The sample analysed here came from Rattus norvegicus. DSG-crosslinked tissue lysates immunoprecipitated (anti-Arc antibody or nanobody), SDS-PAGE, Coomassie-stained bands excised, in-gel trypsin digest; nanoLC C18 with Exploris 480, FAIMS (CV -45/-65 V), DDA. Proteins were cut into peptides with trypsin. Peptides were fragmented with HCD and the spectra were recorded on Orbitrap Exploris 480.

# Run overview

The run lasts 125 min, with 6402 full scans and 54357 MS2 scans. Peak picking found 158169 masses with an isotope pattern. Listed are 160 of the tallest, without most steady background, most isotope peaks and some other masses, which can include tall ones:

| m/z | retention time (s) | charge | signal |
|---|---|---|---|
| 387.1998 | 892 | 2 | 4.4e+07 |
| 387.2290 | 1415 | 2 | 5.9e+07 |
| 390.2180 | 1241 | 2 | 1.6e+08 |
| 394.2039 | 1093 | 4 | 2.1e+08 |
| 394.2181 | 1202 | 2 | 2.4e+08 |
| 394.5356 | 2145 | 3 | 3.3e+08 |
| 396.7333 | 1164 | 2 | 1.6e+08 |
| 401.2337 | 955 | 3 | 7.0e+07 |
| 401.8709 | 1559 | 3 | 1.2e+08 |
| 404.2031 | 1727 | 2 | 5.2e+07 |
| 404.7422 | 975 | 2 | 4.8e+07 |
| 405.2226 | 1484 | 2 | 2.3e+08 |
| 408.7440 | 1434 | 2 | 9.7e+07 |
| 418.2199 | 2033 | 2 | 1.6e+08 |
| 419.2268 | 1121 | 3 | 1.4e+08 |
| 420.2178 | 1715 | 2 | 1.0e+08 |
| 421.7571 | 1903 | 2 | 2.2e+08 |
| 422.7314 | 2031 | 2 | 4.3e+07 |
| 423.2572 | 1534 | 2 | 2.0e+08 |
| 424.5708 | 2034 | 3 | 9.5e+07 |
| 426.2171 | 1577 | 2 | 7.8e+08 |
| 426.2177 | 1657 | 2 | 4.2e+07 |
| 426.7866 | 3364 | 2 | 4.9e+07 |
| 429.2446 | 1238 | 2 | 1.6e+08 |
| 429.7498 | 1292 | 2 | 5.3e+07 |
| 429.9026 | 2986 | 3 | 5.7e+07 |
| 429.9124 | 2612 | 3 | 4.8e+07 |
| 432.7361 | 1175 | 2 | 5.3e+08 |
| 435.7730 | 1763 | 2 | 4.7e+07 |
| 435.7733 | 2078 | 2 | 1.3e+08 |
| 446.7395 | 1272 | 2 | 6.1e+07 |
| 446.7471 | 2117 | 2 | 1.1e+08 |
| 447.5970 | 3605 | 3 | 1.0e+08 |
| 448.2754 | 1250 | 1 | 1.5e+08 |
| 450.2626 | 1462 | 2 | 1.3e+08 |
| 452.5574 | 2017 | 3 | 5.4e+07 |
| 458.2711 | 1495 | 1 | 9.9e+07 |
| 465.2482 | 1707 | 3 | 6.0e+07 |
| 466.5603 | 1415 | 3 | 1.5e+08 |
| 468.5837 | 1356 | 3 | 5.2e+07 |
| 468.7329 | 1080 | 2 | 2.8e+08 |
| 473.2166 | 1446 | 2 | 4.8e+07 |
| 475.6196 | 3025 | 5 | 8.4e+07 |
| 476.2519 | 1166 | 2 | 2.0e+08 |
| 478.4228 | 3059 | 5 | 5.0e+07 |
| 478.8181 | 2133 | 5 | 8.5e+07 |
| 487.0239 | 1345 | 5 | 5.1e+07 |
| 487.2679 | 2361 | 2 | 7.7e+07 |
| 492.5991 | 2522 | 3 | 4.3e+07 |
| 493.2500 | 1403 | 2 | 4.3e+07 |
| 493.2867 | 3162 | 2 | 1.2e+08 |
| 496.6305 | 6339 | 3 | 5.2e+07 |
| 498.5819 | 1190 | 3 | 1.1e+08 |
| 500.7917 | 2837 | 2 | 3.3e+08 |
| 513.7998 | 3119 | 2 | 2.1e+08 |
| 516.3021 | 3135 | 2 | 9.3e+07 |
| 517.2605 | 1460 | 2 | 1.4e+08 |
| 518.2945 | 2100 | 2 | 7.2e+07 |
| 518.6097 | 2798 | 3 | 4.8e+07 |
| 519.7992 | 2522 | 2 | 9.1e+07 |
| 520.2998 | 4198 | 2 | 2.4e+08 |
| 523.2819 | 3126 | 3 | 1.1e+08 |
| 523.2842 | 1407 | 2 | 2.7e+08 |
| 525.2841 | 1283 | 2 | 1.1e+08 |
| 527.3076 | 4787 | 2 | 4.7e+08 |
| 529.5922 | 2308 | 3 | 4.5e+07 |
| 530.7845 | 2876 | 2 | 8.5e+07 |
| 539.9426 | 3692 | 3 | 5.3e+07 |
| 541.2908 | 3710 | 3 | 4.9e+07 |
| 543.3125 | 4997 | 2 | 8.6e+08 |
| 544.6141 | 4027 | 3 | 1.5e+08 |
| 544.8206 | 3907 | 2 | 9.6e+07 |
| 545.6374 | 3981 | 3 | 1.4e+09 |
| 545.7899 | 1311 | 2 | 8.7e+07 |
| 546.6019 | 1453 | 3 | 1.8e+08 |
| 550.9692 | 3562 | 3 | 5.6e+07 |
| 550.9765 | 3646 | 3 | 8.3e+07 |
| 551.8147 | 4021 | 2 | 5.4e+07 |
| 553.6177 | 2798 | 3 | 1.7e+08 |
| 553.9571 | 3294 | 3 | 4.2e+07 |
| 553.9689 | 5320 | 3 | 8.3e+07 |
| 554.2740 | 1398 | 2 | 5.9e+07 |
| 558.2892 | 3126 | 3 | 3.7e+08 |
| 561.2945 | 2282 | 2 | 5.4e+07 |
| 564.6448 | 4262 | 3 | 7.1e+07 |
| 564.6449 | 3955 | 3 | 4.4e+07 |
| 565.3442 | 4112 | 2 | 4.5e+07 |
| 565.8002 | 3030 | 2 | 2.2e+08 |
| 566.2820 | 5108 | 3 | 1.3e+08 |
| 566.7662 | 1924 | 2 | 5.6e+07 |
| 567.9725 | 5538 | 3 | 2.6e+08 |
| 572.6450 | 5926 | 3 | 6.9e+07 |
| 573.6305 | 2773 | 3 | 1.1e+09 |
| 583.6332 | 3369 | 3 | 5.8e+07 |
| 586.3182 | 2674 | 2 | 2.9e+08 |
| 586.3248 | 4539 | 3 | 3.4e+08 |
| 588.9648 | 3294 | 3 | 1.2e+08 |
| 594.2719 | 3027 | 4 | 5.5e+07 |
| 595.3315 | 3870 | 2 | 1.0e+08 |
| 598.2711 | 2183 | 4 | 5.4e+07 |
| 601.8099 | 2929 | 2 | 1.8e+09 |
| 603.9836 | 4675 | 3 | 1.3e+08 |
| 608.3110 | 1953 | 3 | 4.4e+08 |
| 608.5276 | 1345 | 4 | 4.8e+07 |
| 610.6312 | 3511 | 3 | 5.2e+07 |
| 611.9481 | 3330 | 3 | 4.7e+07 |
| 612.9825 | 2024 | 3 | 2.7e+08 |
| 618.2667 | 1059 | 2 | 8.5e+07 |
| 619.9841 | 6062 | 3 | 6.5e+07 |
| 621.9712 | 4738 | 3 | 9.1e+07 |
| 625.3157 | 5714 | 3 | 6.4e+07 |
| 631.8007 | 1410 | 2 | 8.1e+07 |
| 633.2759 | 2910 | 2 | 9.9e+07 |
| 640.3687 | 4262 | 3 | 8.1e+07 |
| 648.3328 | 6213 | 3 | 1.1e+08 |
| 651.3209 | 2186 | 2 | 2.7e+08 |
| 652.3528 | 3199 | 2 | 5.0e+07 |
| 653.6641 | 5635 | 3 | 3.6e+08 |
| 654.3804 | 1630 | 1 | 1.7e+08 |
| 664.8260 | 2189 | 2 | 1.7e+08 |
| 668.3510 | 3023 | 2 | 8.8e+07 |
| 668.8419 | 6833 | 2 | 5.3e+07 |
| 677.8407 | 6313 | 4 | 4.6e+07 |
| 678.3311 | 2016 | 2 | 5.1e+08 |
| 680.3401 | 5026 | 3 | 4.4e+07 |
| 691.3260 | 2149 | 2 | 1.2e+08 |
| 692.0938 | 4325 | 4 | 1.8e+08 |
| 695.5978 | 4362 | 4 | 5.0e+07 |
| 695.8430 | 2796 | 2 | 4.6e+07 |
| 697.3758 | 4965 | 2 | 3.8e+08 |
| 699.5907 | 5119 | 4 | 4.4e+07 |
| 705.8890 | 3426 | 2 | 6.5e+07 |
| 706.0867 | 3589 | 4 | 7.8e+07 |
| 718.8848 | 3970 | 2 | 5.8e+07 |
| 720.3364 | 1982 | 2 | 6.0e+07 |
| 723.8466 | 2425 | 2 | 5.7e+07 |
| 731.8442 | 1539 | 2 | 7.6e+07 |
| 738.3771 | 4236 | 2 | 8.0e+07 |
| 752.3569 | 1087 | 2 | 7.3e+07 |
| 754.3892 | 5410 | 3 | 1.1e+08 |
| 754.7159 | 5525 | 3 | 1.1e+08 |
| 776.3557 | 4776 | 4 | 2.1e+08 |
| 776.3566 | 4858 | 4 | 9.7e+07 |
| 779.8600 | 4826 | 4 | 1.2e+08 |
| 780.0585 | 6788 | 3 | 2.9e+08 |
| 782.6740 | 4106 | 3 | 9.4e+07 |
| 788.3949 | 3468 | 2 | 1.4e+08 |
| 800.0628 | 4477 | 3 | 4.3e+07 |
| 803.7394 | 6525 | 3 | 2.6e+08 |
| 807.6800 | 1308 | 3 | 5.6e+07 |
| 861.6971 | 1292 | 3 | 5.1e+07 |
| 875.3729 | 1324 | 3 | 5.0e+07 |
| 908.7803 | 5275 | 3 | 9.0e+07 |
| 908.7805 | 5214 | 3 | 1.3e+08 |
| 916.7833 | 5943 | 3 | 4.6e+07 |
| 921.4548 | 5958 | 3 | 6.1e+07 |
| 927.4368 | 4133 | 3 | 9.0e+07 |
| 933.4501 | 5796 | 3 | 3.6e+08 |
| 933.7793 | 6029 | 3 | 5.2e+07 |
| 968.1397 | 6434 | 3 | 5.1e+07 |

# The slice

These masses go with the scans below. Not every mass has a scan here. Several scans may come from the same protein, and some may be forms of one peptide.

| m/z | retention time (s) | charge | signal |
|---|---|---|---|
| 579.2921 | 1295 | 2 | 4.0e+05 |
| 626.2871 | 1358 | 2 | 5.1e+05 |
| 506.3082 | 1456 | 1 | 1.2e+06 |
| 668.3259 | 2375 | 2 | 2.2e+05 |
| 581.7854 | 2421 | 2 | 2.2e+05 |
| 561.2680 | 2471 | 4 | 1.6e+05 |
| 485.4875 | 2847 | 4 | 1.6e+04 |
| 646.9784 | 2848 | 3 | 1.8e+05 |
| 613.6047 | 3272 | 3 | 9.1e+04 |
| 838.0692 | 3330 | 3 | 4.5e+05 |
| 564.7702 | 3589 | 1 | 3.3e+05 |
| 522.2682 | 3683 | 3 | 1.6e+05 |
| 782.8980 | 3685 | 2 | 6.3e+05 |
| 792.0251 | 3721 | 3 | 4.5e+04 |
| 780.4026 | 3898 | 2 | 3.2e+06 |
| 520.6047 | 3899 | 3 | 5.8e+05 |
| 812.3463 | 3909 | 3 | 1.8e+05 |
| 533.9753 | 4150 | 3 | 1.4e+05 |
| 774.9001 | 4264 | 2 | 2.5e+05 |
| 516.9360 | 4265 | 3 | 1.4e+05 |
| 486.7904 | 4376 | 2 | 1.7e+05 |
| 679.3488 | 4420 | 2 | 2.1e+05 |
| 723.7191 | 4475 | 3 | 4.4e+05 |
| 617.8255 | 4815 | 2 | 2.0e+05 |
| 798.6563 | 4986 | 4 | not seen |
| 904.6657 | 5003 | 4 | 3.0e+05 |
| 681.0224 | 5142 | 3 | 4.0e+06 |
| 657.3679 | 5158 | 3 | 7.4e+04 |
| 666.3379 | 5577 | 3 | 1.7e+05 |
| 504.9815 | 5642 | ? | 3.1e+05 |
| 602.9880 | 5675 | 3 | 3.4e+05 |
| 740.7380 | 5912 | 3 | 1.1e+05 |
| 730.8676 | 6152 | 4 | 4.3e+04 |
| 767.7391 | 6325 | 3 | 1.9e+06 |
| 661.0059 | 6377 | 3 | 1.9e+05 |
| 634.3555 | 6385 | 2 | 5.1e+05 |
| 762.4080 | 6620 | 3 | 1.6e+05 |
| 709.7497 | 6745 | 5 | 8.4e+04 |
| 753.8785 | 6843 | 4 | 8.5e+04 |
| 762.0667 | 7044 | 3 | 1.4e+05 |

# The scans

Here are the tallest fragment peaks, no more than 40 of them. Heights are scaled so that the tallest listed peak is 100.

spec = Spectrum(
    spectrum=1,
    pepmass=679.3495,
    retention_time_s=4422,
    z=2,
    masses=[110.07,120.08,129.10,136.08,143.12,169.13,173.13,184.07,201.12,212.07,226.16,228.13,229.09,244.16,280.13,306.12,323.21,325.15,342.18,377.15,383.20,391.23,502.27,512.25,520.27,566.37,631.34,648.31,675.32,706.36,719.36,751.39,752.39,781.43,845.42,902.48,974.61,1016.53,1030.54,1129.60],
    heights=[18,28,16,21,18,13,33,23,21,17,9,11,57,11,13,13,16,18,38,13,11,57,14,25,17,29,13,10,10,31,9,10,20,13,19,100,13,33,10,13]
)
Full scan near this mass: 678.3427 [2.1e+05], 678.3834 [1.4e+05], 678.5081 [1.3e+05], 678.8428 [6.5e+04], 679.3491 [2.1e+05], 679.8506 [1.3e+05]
First choice: NNLNPVWEPFK
Confidence: secure
Peak identities: [(902.48, "y7"), (391.23, "y3"), (229.09, "b2"), (342.18, "b3"), (1016.53, "y8"), (706.36, "y5"), (120.08, "imm F"), (512.25, "internal-PVWE"), (325.15, "b3-NH3"), (520.27, "y4"), (212.07, "b2-NH3"), (129.10, "y1-H2O"), (502.27, "y4-H2O"), (1129.60, "y9"), (228.13, "internal-NL")]

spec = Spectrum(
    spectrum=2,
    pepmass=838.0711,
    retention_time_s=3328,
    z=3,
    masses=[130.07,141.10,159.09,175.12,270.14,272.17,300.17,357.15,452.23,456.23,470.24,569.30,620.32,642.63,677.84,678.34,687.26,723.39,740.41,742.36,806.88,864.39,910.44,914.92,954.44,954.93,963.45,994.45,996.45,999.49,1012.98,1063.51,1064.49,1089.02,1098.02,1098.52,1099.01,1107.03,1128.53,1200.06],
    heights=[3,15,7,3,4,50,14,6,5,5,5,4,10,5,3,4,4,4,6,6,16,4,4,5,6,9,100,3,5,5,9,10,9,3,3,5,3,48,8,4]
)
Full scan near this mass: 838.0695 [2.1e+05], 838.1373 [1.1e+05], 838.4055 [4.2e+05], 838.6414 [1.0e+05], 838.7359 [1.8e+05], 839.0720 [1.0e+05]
First choice: IWSTVPTDEEDEIQEPTNRPR
Confidence: secure
Peak identities: [(963.45, "y16^2+"), (272.17, "y2"), (1107.03, "y19^2+"), (806.88, "y13^2+"), (300.17, "b2"), (1063.51, "y18^2+"), (620.32, "y10^2+"), (1012.98, "y17^2+"), (954.93, "y16-NH3^2+"), (159.09, "imm W"), (740.41, "y6"), (954.44, "y16-H2O^2+"), (742.36, "y12^2+"), (470.24, "b4-H2O"), (1098.52, "y19-H2O^2+ isotope"), (914.92, "y15^2+"), (569.30, "b5-H2O"), (678.34, "y11^2+ isotope"), (723.39, "y6-NH3"), (1200.06, "y20^2+"), (864.39, "y14^2+"), (175.12, "y1"), (1098.02, "y19-H2O^2+"), (677.84, "y11^2+")]

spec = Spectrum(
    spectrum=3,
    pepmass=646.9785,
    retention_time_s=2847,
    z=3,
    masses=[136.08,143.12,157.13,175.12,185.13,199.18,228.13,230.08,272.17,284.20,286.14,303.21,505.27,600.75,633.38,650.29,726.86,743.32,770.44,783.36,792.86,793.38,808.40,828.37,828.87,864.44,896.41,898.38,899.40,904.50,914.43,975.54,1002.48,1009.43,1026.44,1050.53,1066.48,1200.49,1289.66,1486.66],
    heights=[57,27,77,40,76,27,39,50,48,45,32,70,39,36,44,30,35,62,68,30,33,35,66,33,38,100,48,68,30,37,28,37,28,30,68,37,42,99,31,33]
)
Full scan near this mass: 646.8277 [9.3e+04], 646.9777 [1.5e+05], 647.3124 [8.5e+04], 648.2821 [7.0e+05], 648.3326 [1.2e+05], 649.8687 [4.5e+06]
First choice: ALVAVGEVC(pam)QDYDSDKR
Confidence: probable
Peak identities: [(1200.49, "y9"), (157.13, "a2"), (185.13, "b2"), (303.21, "y2"), (898.38, "y7"), (1026.44, "y8"), (743.32, "y12^2+"), (136.08, "imm Y"), (284.20, "b3"), (175.12, "y1"), (228.13, "internal-AVG"), (505.27, "y4"), (828.87, "y14^2+ isotope"), (600.75, "y9^2+"), (792.86, "y13^2+"), (828.37, "y14^2+"), (286.14, "internal-VGE"), (1009.43, "y8-NH3"), (650.29, "y10^2+"), (783.36, "y6")]

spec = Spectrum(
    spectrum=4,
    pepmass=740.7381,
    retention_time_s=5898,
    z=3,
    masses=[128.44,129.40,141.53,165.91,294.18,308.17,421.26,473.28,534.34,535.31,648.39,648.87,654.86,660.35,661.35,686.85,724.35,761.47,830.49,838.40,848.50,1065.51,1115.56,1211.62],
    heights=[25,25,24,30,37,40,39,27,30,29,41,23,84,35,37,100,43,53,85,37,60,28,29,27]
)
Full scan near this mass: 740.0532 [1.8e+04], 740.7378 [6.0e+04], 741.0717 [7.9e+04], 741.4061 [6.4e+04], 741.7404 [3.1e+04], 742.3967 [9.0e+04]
First choice: VAHILNLSPPLNLNPM(ox)WFK
Confidence: secure
Peak identities: [(686.85, "y11^2+"), (830.49, "b8-H2O"), (654.86, "y11-CH4SO^2+"), (848.50, "b8"), (761.47, "b7"), (724.35, "y5"), (648.39, "b6"), (308.17, "b3"), (421.26, "b4"), (294.18, "y2"), (838.40, "y6"), (660.35, "y5-CH4SO"), (534.34, "b5"), (1065.51, "y8"), (473.28, "b9^2+")]

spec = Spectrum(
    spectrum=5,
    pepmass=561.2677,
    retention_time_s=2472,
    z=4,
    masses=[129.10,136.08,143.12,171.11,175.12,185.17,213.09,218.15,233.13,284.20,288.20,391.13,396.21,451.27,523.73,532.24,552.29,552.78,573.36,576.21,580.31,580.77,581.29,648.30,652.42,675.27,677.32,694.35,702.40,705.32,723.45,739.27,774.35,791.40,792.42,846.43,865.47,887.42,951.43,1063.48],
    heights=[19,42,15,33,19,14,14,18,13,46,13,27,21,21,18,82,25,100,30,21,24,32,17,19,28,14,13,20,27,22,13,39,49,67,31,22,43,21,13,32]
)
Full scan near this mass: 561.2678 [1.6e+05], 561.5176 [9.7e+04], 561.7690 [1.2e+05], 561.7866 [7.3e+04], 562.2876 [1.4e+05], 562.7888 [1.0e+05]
First choice: NSC(cam)SLHHINPYQPNEYLR
Confidence: probable
Peak identities: [(532.24, "b9^2+"), (791.40, "y6"), (136.08, "imm Y"), (580.77, "b10^2+"), (1063.48, "b9"), (580.31, "y4"), (396.21, "y6^2+"), (451.27, "y3"), (694.35, "y5"), (175.12, "y1"), (523.73, "b9-NH3^2+"), (581.29, "y9-H2O^2+"), (677.32, "y5-NH3"), (288.20, "y2")]

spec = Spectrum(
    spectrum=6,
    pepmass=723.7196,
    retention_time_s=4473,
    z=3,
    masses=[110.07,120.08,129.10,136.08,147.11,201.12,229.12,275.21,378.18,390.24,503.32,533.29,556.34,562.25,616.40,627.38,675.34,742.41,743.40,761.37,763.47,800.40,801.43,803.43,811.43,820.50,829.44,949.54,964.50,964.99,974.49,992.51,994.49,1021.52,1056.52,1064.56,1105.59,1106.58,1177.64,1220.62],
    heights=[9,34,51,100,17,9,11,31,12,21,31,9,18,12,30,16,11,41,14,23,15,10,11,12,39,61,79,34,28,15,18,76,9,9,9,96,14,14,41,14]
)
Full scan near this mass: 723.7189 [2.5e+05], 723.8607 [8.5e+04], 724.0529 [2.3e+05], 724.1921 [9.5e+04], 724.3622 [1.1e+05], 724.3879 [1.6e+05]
First choice: KLGGSLADSYLDEGFLLDKK
Confidence: secure
Peak identities: [(136.08, "imm Y"), (1064.56, "y9"), (829.44, "b9"), (992.51, "b10"), (820.50, "y7"), (129.10, "y1-H2O"), (1177.64, "y10"), (742.41, "b8"), (811.43, "b9-H2O"), (120.08, "imm F"), (949.54, "y8"), (503.32, "y4"), (275.21, "y2"), (616.40, "y5"), (964.50, "y18^2+"), (390.24, "y3"), (974.49, "b10-H2O"), (556.34, "b6"), (147.11, "y1"), (627.38, "b7"), (763.47, "y6"), (1105.59, "b11"), (1220.62, "b12"), (229.12, "internal-LD"), (675.34, "b13^2+"), (201.12, "internal-SL")]

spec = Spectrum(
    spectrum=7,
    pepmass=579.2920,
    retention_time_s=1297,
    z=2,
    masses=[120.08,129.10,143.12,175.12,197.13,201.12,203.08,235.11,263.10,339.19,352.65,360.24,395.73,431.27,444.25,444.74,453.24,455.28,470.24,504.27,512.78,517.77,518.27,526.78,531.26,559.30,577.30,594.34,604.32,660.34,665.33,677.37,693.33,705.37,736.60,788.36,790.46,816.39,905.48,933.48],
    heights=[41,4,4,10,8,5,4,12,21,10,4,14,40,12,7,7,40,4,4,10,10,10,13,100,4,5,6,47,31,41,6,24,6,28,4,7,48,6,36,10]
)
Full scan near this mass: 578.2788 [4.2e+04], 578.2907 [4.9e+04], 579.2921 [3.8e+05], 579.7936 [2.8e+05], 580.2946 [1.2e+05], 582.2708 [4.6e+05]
First choice: not identified

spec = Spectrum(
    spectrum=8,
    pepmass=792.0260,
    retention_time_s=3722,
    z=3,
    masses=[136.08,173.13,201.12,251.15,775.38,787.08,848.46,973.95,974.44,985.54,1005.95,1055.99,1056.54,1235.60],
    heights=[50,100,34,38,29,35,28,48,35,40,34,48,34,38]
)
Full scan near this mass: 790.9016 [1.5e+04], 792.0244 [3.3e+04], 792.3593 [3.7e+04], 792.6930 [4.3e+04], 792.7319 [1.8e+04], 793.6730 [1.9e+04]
First choice: TVYGGGC(cam)SEM(ox)LM(ox)AHAVTMLASR
Confidence: uncertain
Peak identities: [(173.13, "a2"), (136.08, "imm Y"), (973.95, "y19-CH4SO^2+"), (985.54, "y9"), (1005.95, "y19^2+"), (201.12, "b2"), (1056.54, "y10"), (848.46, "y8")]

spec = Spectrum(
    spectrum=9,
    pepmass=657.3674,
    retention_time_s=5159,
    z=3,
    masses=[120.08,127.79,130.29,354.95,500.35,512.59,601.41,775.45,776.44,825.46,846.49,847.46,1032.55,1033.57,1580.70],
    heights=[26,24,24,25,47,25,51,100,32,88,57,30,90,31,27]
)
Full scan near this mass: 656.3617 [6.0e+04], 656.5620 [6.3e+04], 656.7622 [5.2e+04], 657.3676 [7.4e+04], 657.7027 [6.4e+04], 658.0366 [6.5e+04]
First choice: LIHFSGVALGEAC(pam)TIVLR
Confidence: uncertain
Peak identities: [(775.45, "y6"), (1032.55, "y9"), (825.46, "b8"), (846.49, "y7"), (601.41, "y5"), (500.35, "y4"), (120.08, "imm F")]

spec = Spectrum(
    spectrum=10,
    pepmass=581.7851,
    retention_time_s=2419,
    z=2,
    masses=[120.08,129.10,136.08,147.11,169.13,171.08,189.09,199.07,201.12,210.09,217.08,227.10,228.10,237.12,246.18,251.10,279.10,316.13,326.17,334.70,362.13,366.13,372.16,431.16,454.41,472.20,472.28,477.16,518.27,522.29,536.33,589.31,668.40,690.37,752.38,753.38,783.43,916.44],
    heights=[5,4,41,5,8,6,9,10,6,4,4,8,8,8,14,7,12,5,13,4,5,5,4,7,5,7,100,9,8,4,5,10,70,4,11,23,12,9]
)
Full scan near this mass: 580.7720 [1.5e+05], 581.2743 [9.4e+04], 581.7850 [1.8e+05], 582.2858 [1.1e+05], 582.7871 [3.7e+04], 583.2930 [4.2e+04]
First choice: ESYDPVPEVK
Confidence: secure
Peak identities: [(472.28, "y4"), (668.40, "y6"), (136.08, "imm Y"), (246.18, "y2"), (326.17, "internal-VPE"), (279.10, "internal-YD"), (783.43, "y7"), (199.07, "b2-H2O"), (477.16, "b4-H2O"), (189.09, "a2"), (227.10, "internal-PE"), (251.10, "internal-SY"), (362.13, "b3-H2O"), (147.11, "y1"), (366.13, "internal-SYD"), (334.70, "y6^2+"), (129.10, "y1-H2O"), (522.29, "internal-PVPEV"), (217.08, "b2")]

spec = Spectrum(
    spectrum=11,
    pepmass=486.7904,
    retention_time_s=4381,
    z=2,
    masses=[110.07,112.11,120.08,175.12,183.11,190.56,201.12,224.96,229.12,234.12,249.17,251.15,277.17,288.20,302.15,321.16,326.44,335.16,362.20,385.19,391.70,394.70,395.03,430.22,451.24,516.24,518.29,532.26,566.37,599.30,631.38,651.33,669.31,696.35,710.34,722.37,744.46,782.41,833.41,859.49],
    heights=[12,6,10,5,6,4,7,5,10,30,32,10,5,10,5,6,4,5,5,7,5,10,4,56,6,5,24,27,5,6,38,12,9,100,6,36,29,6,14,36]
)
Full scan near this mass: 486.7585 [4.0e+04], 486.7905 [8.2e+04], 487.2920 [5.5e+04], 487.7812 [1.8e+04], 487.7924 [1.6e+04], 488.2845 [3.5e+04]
First choice: IDILTELR
Confidence: probable
Peak identities: [(631.38, "y5"), (859.49, "y7"), (744.46, "y6"), (518.29, "y4"), (288.20, "y2"), (229.12, "b2"), (201.12, "a2"), (175.12, "y1")]

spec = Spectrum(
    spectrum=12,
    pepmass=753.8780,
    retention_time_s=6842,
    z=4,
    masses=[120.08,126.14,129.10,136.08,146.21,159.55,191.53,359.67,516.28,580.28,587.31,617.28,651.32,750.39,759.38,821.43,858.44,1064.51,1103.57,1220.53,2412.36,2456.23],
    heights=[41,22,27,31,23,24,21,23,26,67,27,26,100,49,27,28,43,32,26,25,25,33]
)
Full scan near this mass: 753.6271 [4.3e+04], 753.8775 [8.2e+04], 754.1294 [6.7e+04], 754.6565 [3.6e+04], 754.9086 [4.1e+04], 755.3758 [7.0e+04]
First choice: VSMELGGLAPFIVFDSANVDQAVAGAM(ox)ASK at M+1
Confidence: uncertain
Peak identities: [(651.32, "y7"), (580.28, "y6"), (750.39, "y8"), (858.44, "b9"), (120.08, "imm F"), (1064.51, "y11"), (821.43, "y9"), (129.10, "y1-H2O")]

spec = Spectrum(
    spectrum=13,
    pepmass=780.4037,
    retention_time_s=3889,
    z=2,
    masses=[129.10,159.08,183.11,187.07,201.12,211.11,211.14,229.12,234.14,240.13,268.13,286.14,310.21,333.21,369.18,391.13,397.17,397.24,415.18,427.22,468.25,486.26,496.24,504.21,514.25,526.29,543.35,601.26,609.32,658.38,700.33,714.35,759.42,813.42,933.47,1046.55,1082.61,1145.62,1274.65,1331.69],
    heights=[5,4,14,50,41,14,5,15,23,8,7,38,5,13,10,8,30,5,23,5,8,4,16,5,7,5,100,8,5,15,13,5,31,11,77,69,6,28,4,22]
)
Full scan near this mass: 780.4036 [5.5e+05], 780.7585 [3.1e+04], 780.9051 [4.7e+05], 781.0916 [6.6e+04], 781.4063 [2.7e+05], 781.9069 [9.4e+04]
First choice: EVGEVLC(pam)TDPLVSK
Confidence: probable
Peak identities: [(543.35, "y5"), (933.47, "y8"), (1046.55, "y9"), (187.07, "internal-GE"), (201.12, "a2"), (286.14, "b3"), (759.42, "y7"), (397.17, "b4-H2O"), (1145.62, "y10"), (415.18, "b4"), (234.14, "y2"), (1331.69, "y12"), (496.24, "b5-H2O"), (229.12, "b2"), (658.38, "y6"), (211.11, "b2-H2O"), (333.21, "y3"), (391.13, "internal-C(pam)TD"), (514.25, "b5"), (268.13, "b3-H2O"), (609.32, "b6-H2O"), (211.14, "internal-PL"), (504.21, "internal-LC(pam)TD"), (310.21, "internal-PLV"), (129.10, "y1-H2O"), (427.22, "internal-TDPL"), (1274.65, "y11"), (159.08, "internal-GE-CO")]

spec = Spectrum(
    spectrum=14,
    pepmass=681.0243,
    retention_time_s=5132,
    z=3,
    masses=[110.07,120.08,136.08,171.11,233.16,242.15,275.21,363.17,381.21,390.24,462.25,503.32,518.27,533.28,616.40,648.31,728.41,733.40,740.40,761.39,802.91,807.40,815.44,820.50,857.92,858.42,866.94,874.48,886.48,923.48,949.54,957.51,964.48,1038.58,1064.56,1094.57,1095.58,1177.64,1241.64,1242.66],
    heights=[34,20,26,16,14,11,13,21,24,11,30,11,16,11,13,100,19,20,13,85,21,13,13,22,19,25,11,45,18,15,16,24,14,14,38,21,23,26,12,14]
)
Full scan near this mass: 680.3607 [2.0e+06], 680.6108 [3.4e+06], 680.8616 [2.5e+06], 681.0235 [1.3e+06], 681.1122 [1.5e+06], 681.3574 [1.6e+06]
Relative to scan 6, the neutral mass is about 128.09 Da lighter. Recurring here: that scan's y2, y3, y4, y5, y7, y8, y9 and y10.
First choice: LGGSLADSYLDEGFLLDKK
Confidence: secure
Peak identities: [(1064.56, "y9"), (1177.64, "y10"), (136.08, "imm Y"), (820.50, "y7"), (120.08, "imm F"), (171.11, "b2"), (949.54, "y8"), (964.48, "y18^2+"), (275.21, "y2"), (616.40, "y5"), (807.40, "y14^2+"), (503.32, "y4"), (390.24, "y3")]

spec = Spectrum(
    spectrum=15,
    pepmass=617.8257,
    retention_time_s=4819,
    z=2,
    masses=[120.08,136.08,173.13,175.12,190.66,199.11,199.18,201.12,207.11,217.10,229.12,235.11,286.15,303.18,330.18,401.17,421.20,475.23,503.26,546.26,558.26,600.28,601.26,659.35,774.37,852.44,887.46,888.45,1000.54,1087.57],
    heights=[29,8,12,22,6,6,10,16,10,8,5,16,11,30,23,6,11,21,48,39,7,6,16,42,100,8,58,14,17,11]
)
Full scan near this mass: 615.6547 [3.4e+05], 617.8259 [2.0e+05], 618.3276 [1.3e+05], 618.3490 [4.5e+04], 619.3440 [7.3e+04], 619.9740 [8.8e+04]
First choice: FSLIDLAGNER
Confidence: secure
Peak identities: [(774.37, "y7"), (887.46, "y8"), (659.35, "y6"), (546.26, "y5"), (120.08, "imm F"), (330.18, "y6^2+"), (175.12, "y1"), (475.23, "y4"), (1000.54, "y9"), (201.12, "internal-SL"), (235.11, "b2"), (173.13, "internal-SL-CO"), (1087.57, "y10"), (286.15, "y2-H2O"), (207.11, "a2"), (217.10, "b2-H2O"), (229.12, "internal-ID")]

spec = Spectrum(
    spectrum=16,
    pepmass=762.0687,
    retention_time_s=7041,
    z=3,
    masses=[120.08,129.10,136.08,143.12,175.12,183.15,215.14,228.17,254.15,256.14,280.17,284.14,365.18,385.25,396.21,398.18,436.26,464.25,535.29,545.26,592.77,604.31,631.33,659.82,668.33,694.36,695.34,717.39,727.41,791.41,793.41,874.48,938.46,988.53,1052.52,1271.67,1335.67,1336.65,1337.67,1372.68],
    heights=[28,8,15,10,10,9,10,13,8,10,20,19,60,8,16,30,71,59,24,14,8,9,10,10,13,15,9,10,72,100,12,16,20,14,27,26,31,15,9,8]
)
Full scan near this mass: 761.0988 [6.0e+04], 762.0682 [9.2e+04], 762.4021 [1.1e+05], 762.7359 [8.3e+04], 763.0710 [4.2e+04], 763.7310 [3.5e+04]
First choice: (pyro)-QPVGVASIITPWNFPSAM(ox)ITR
Confidence: probable
Peak identities: [(791.41, "y7"), (727.41, "y7-CH4SO"), (436.26, "a5"), (365.18, "b4"), (464.25, "b5"), (1335.67, "y11"), (398.18, "internal-PWN"), (120.08, "imm F"), (1052.52, "y9"), (535.29, "b6"), (280.17, "a3"), (938.46, "y8"), (284.14, "internal-PW"), (396.21, "y7^2+"), (874.48, "y8-CH4SO"), (694.36, "y6"), (668.33, "y11^2+"), (659.82, "y11-NH3^2+"), (175.12, "y1"), (717.39, "b8-H2O"), (256.14, "internal-PW-CO"), (215.14, "internal-IT"), (604.31, "b7-H2O"), (385.25, "internal-ASII"), (254.15, "internal-PVG")]

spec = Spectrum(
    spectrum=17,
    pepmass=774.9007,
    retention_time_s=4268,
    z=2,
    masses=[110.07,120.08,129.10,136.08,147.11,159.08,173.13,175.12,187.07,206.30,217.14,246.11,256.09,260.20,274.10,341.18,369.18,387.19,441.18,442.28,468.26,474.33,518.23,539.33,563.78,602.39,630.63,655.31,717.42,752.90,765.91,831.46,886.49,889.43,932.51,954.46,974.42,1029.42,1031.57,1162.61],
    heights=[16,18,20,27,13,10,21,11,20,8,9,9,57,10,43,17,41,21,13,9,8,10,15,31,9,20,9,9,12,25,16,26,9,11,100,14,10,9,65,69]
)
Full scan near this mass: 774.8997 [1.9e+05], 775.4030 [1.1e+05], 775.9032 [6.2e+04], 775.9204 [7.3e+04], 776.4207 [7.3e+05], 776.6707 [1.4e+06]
First choice: DASLMVTNDGATILK
Confidence: secure
Peak identities: [(932.51, "y9"), (1162.61, "y11"), (1031.57, "y10"), (256.09, "b3-H2O"), (274.10, "b3"), (369.18, "b4-H2O"), (831.46, "y8"), (387.19, "b4"), (187.07, "b2"), (129.10, "y1-H2O"), (602.39, "y6"), (518.23, "b5"), (147.11, "y1"), (717.42, "y7"), (474.33, "y4"), (159.08, "a2"), (260.20, "y2"), (246.11, "a3")]

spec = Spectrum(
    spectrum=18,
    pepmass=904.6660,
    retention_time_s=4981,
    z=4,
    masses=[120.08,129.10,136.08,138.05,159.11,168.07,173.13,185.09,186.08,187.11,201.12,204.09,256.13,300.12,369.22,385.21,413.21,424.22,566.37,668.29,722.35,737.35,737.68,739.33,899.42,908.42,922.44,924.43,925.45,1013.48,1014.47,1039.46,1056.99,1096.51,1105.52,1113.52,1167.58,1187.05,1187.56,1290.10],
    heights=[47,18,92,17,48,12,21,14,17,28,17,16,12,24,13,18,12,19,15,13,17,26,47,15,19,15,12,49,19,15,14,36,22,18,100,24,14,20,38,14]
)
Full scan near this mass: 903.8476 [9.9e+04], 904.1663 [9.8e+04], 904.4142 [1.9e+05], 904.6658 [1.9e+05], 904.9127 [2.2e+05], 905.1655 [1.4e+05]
First choice: no reliable match

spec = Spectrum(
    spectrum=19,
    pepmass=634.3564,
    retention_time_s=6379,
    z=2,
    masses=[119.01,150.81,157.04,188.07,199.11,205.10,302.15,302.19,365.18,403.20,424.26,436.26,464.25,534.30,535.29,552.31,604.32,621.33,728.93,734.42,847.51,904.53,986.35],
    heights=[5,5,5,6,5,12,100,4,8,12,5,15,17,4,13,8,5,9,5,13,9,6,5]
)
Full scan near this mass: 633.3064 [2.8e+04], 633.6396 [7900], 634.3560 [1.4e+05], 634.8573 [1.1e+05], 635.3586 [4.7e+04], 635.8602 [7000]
First choice: QPVGVASIITPW
Confidence: probable
Peak identities: [(302.15, "y2"), (464.25, "b5-NH3"), (734.42, "b8-H2O"), (535.29, "b6-NH3"), (205.10, "y1"), (403.20, "y3"), (621.33, "b7-H2O"), (847.51, "b9-H2O"), (365.18, "b4-NH3"), (552.31, "b6"), (424.26, "internal-PVGVA"), (199.11, "internal-TP"), (534.30, "b6-H2O")]

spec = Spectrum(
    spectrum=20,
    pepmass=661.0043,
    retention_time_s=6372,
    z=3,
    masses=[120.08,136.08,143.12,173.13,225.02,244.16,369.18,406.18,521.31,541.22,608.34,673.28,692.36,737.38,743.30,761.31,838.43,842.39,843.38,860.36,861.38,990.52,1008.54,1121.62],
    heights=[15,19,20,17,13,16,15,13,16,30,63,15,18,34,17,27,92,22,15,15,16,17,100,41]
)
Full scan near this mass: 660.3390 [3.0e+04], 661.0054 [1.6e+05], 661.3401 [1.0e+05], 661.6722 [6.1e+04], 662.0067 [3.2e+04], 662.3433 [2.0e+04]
First choice: EGSIGDMAVLGITESFQVK
Confidence: probable
Peak identities: [(1008.54, "y9"), (838.43, "y7"), (608.34, "y5"), (1121.62, "y10"), (737.38, "y6"), (541.22, "b6-H2O"), (761.31, "b8"), (990.52, "y9-H2O"), (743.30, "b8-H2O"), (521.31, "y4"), (369.18, "b4-H2O"), (120.08, "imm F")]

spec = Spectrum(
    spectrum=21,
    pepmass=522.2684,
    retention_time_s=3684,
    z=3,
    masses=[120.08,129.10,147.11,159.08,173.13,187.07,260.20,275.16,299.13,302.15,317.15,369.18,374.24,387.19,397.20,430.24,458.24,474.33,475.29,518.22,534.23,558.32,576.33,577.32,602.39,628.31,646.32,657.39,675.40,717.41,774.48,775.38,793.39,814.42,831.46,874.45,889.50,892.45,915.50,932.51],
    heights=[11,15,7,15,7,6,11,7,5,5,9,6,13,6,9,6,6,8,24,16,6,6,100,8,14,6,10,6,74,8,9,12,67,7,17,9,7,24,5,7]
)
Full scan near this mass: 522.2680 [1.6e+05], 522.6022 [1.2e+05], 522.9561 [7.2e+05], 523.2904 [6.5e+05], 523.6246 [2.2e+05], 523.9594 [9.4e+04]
Against scan 17, the neutral mass is about 16.00 Da heavier. Recurring here: that scan's b4, y1, y2, y4, y6, y7, y8 and y9. Moved by the same mass: that scan's b5 to 534.23.
First choice: DASLM(ox)VTNDGATILK
Confidence: secure
Peak identities: [(831.46, "y8"), (159.08, "a2"), (129.10, "y1-H2O"), (602.39, "y6"), (260.20, "y2"), (717.41, "y7"), (474.33, "y4"), (147.11, "y1"), (932.51, "y9"), (814.42, "y8-NH3"), (187.07, "b2"), (387.19, "b4"), (369.18, "b4-H2O"), (458.24, "y9-NH3^2+"), (534.23, "b5")]
Probably mixed in: FKGPFTDVVTTNLK, 3+, precursor 522.96. Ions: y3 374.24, y4 475.29, y5 576.33, y6 675.40, y7 774.48, b7 793.39, y8 889.50

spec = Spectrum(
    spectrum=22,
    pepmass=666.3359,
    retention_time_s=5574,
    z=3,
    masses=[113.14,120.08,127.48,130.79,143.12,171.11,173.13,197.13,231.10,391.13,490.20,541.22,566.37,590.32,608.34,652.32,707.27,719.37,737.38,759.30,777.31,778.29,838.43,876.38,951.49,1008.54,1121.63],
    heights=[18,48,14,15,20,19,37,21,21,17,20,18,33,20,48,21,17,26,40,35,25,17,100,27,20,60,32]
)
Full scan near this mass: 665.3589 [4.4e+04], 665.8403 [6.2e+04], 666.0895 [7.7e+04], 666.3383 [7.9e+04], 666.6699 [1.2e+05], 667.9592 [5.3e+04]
Against scan 20, this peptide measures about 15.99 Da heavier. Recurring here: scan 20's y5, y6, y7, y9 and y10. Shifted by that mass: scan 20's b8 to 777.31.
First choice: EGSIGDM(ox)AVLGITESFQVK
Confidence: probable
Peak identities: [(838.43, "y7"), (1008.54, "y9"), (608.34, "y5"), (120.08, "imm F"), (737.38, "y6"), (759.30, "b8-H2O"), (1121.63, "y10"), (876.38, "b9"), (719.37, "y6-H2O"), (777.31, "b8"), (231.10, "internal-TE"), (143.12, "internal-IG-CO"), (590.32, "y5-H2O"), (171.11, "internal-IG"), (541.22, "b6-H2O"), (391.13, "internal-GDM(ox)A")]

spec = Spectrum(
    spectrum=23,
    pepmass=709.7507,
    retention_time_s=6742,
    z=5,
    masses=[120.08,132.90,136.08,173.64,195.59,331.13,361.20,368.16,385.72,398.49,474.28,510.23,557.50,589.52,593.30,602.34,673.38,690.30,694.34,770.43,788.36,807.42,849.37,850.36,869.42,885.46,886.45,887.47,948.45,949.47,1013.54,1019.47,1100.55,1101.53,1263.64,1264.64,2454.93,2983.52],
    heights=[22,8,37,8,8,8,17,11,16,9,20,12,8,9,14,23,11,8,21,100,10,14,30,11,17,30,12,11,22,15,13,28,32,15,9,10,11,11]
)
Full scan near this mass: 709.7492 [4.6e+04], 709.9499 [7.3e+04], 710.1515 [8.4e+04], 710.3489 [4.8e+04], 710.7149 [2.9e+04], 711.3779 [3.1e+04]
First choice: FDKEEEAVAIANAADVGLAGYFYSQDPAQIWR
Confidence: probable
Peak identities: [(770.43, "y6"), (136.08, "imm Y"), (1100.55, "y9"), (885.46, "y7"), (849.37, "b7"), (1019.47, "b9"), (602.34, "y4"), (120.08, "imm F"), (474.28, "y3"), (361.20, "y2"), (385.72, "y6^2+"), (949.47, "b19-NH3^2+"), (593.30, "b11-H2O^2+"), (510.23, "b9^2+"), (368.16, "internal-GYF"), (673.38, "y5"), (1263.64, "y23^2+"), (331.13, "internal-SQD")]

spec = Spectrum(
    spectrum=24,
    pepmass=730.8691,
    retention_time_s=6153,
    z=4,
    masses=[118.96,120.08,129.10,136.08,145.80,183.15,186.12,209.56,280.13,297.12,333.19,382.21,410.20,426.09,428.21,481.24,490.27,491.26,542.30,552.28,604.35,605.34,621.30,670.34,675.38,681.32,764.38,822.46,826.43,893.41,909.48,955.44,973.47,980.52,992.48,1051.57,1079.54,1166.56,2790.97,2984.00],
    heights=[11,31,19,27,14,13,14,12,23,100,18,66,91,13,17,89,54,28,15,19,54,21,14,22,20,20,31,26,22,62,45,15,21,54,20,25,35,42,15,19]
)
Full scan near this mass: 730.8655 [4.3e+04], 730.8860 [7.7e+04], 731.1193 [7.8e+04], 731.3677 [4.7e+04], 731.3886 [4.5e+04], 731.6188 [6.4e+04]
First choice: VAEQLEVGM(ox)VGVNEGLISSVEC(cam)PFGGVK
Confidence: probable
Peak identities: [(410.20, "b4-H2O"), (893.41, "y8"), (490.27, "y5-NH3"), (604.35, "y6"), (1166.56, "y11"), (1079.54, "y10"), (120.08, "imm F"), (764.38, "y7"), (670.34, "b6"), (826.43, "b8"), (973.47, "b9"), (992.48, "y9"), (129.10, "y1-H2O"), (428.21, "b4"), (955.44, "b9-H2O")]

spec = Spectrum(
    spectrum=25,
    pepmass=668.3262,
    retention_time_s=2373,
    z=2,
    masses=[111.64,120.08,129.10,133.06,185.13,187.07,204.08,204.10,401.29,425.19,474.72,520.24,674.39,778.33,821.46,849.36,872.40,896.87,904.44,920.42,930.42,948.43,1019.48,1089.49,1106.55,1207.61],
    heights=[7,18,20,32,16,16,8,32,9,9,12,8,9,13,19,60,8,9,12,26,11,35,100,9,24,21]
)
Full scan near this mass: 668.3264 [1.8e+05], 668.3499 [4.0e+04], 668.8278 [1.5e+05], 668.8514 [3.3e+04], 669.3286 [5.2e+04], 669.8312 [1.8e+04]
First choice: FDKEEEAVAIAN
Confidence: secure
Peak identities: [(849.36, "b7"), (948.43, "b8"), (204.10, "y2"), (133.06, "y1"), (120.08, "imm F"), (185.13, "internal-AI"), (187.07, "y2-NH3"), (778.33, "b6"), (474.72, "b8^2+"), (930.42, "b8-H2O"), (425.19, "b7^2+"), (520.24, "b4")]

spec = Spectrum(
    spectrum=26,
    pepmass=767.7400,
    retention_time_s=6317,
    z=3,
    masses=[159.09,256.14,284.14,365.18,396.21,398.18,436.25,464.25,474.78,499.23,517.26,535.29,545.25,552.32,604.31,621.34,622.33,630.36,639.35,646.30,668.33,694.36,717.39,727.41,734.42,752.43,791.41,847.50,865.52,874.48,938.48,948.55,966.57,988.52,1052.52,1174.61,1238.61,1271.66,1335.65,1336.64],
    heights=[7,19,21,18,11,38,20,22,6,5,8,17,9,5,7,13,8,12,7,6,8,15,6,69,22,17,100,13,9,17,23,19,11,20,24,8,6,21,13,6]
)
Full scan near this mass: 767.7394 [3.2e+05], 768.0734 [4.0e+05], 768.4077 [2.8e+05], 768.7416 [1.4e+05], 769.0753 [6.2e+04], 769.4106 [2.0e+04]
Against scan 16, the neutral mass is about 17.01 Da heavier. Recurring here: scan 16's y6, y7, y7^2+, y8, y9, y11 and y11^2+.
First choice: QPVGVASIITPWNFPSAM(ox)ITR
Confidence: secure
Peak identities: [(791.41, "y7"), (727.41, "y7-CH4SO"), (398.18, "internal-PWN"), (1052.52, "y9"), (938.48, "y8"), (464.25, "b5-NH3"), (734.42, "b8-H2O"), (1271.66, "y11-CH4SO"), (284.14, "internal-PW"), (988.52, "y9-CH4SO"), (948.55, "b10-H2O"), (256.14, "internal-PW-CO"), (365.18, "b4-NH3"), (874.48, "y8-CH4SO"), (535.29, "b6-NH3"), (752.43, "b8"), (694.36, "y6"), (1335.65, "y11"), (847.50, "b9-H2O"), (621.34, "b7-H2O"), (630.36, "y6-CH4SO"), (966.57, "b10"), (396.21, "y7^2+"), (545.25, "internal-PWNF"), (865.52, "b9"), (668.33, "y11^2+"), (622.33, "b7-NH3"), (639.35, "b7"), (159.09, "imm W"), (1238.61, "y10"), (552.32, "b6"), (499.23, "internal-TPWN")]

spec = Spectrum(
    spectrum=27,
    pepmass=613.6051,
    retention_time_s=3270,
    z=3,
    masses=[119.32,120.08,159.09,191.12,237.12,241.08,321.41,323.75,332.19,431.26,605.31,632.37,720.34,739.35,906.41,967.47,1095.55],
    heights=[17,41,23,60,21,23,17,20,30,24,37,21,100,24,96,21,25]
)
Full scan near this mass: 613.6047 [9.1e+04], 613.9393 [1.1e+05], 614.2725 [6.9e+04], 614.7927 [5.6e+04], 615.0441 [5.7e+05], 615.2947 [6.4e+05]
First choice: AFEEEQAQWDC(pam)VNAK
Confidence: uncertain
Peak identities: [(720.34, "y6"), (906.41, "y7"), (191.12, "a2"), (120.08, "imm F"), (605.31, "y5"), (332.19, "y3"), (431.26, "y4"), (159.09, "imm W")]

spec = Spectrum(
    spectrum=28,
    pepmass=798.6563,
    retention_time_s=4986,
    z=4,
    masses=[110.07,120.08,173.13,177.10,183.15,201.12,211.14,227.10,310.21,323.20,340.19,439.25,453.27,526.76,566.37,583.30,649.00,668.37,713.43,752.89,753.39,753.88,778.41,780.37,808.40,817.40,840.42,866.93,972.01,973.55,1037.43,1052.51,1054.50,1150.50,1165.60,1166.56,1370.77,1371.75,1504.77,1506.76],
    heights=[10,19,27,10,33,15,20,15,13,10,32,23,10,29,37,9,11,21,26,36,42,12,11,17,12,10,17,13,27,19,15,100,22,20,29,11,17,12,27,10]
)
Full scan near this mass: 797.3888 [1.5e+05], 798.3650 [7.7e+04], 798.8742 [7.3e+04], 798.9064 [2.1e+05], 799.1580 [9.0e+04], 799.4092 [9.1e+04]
First choice: no confident match

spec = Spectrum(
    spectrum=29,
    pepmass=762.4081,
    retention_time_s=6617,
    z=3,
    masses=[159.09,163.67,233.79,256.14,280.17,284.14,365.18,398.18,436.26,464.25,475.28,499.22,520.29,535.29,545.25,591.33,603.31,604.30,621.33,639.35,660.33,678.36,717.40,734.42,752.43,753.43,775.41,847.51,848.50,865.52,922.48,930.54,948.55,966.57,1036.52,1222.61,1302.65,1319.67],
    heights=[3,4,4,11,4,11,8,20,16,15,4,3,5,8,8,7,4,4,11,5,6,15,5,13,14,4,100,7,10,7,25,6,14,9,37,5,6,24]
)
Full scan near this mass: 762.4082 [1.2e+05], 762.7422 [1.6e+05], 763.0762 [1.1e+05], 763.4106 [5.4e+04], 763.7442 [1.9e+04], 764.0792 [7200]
Against scan 26, this peptide measures about 16.00 Da lighter. Shared peaks include scan 26's b7, b8, b9 and b10. Shifted by that mass: that scan's y6 to 678.36, y7 to 775.41, y8 to 922.48, y9 to 1036.52, y10 to 1222.61.
First choice: QPVGVASIITPWNFPSAMITR
Confidence: secure
Peak identities: [(775.41, "y7"), (1036.52, "y9"), (922.48, "y8"), (1319.67, "y11"), (398.18, "internal-PWN"), (678.36, "y6"), (464.25, "b5-NH3"), (948.55, "b10-H2O"), (752.43, "b8"), (734.42, "b8-H2O"), (284.14, "internal-PW"), (621.33, "b7-H2O"), (256.14, "internal-PW-CO"), (848.50, "b9-NH3"), (966.57, "b10"), (535.29, "b6-NH3"), (365.18, "b4-NH3"), (545.25, "internal-PWNF"), (591.33, "y5"), (847.51, "b9-H2O"), (865.52, "b9"), (1302.65, "y11-NH3"), (660.33, "y11^2+"), (639.35, "b7"), (1222.61, "y10"), (520.29, "y4"), (159.09, "imm W")]

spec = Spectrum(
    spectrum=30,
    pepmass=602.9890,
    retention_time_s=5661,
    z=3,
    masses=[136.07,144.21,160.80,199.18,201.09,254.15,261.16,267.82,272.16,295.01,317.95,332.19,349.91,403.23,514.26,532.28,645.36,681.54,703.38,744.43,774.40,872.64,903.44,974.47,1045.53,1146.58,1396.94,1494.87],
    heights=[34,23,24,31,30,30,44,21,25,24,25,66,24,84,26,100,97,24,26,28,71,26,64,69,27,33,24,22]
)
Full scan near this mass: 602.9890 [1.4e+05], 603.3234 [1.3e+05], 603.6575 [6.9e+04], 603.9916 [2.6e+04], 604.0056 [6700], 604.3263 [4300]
First choice: LLGTIYTAAEEIEAAGGK
Confidence: secure
Peak identities: [(532.28, "y6"), (645.36, "y7"), (403.23, "y5"), (774.40, "y8"), (974.47, "y10"), (332.19, "y4"), (903.44, "y9"), (261.16, "y3"), (136.07, "imm Y"), (1146.58, "y12"), (199.18, "a2"), (201.09, "internal-AE"), (744.43, "b7-H2O"), (1045.53, "y11"), (514.26, "y6-H2O"), (272.16, "internal-LGT")]

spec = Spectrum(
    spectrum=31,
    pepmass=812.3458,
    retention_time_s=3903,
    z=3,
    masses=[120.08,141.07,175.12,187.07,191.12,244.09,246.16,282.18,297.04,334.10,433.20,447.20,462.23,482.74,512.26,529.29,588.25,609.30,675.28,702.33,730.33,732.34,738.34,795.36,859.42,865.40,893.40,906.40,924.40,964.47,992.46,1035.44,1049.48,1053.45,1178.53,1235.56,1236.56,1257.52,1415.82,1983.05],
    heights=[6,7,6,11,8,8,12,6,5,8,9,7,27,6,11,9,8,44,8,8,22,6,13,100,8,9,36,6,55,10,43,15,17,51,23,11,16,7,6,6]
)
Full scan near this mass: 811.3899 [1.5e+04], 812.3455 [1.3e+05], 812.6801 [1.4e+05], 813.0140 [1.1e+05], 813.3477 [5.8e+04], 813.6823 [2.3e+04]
First choice: unassigned

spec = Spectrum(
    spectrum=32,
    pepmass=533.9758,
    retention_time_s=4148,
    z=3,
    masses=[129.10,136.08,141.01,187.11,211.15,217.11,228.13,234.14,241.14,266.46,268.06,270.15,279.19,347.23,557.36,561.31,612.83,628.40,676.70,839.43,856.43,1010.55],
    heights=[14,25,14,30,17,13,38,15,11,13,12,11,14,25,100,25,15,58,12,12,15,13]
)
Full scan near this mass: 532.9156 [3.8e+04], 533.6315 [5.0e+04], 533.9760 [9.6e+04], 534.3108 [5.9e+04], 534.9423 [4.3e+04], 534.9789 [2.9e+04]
First choice: VQLYGPTNVAPIISK
Confidence: probable
Peak identities: [(557.36, "y5"), (628.40, "y6"), (228.13, "b2"), (561.31, "b5"), (347.23, "y3"), (136.08, "imm Y"), (211.15, "internal-PI"), (234.14, "y2"), (856.43, "b8-NH3"), (279.19, "y5^2+"), (129.10, "y1-H2O")]

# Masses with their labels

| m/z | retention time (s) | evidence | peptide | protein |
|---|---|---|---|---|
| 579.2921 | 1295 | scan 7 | unknown | - |
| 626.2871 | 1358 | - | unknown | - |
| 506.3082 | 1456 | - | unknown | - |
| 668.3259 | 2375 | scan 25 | FDKEEEAVAIAN | Aldh5a1 |
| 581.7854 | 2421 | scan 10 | ESYDPVPEVK | Hsdl2 |
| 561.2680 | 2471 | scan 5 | NSC(cam)SLHHINPYQPNEYLR | Cpne7 |
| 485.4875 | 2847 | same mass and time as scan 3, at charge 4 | ALVAVGEVC(pam)QDYDSDKR | Cpne7 |
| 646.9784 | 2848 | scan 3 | ALVAVGEVC(pam)QDYDSDKR | Cpne7 |
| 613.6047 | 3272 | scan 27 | AFEEEQAQWDC(pam)VNAK (only a guess) | Cpne7, if the peptide is right |
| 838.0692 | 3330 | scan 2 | IWSTVPTDEEDEIQEPTNRPR | Wdr12 |
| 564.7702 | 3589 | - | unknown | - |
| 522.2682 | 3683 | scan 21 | DASLM(ox)VTNDGATILK | Cct2 |
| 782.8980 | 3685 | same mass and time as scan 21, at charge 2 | DASLM(ox)VTNDGATILK | Cct2 |
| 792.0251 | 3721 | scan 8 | TVYGGGC(cam)SEM(ox)LM(ox)AHAVTMLASR (uncertain) | Cct2, if the peptide is right |
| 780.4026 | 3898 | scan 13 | EVGEVLC(pam)TDPLVSK | Aldh5a1 |
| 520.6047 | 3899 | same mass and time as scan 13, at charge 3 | EVGEVLC(pam)TDPLVSK | Aldh5a1 |
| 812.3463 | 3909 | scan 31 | unknown | - |
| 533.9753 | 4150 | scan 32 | VQLYGPTNVAPIISK | Cpne7 |
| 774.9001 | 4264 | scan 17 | DASLMVTNDGATILK | Cct2 |
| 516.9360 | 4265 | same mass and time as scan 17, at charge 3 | DASLMVTNDGATILK | Cct2 |
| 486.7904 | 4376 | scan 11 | IDILTELR | Kif2a |
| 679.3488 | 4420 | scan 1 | NNLNPVWEPFK | Cpne7 |
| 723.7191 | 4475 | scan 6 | KLGGSLADSYLDEGFLLDKK | Cct2 |
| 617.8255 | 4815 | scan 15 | FSLIDLAGNER | Kif2a |
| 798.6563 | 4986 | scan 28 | unknown | - |
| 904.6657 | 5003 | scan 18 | unknown | - |
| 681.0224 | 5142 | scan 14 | LGGSLADSYLDEGFLLDKK | Cct2 |
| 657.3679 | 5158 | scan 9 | LIHFSGVALGEAC(pam)TIVLR (only a guess) | Cct2, if the peptide is right |
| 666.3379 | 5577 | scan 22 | EGSIGDM(ox)AVLGITESFQVK | Cct2 |
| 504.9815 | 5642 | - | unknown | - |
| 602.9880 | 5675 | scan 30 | LLGTIYTAAEEIEAAGGK | Hsdl2 |
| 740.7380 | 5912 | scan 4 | VAHILNLSPPLNLNPM(ox)WFK | Hsdl2 |
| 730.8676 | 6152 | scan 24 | VAEQLEVGM(ox)VGVNEGLISSVEC(cam)PFGGVK | Aldh5a1 |
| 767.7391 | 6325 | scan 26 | QPVGVASIITPWNFPSAM(ox)ITR | Aldh5a1 |
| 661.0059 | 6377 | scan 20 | EGSIGDMAVLGITESFQVK | Cct2 |
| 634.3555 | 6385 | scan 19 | QPVGVASIITPW | Aldh5a1 |
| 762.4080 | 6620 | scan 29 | QPVGVASIITPWNFPSAMITR | Aldh5a1 |
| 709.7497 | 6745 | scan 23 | FDKEEEAVAIANAADVGLAGYFYSQDPAQIWR | Aldh5a1 |
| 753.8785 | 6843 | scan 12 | VSMELGGLAPFIVFDSANVDQAVAGAM(ox)ASK at M+1 (uncertain) | Aldh5a1, if the peptide is right |
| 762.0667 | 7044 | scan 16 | (pyro)-QPVGVASIITPWNFPSAM(ox)ITR | Aldh5a1 |

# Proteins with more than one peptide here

- Scans 1, 3, 5 and 32: 4 peptides of Copine-7 (Cpne7, H1UBN0). These scans cover residues 199-209, 321-355 and 403-417 of its 556 residues. Scan 27 may belong here too.
- Scans 4, 10 and 30: 3 peptides of Hydroxysteroid dehydrogenase-like protein 2 (Hsdl2, Q4V8F9). These scans cover residues 50-67, 145-163 and 286-295 of its 524 residues.
- Scans 6, 14, 17, 20, 21 and 22: 4 peptides of T-complex protein 1 subunit beta (Cct2, Q5XIM9). These scans cover residues 58-72, 204-223 and 482-500 of its 535 residues. Scans 8 and 9 may belong here too.
- Scans 11 and 15: 2 peptides of Kinesin-like protein KIF2A (Kif2a, Q9WV63). These scans cover residues 452-462 and 670-677 of its 705 residues.
- Scans 13, 16, 19, 23, 24, 25, 26 and 29: 6 peptides of Succinate-semialdehyde dehydrogenase, mitochondrial (Aldh5a1, P51650). These scans cover residues 181-201, 254-267 and 437-496 of its 523 residues. Scan 12 may belong here too.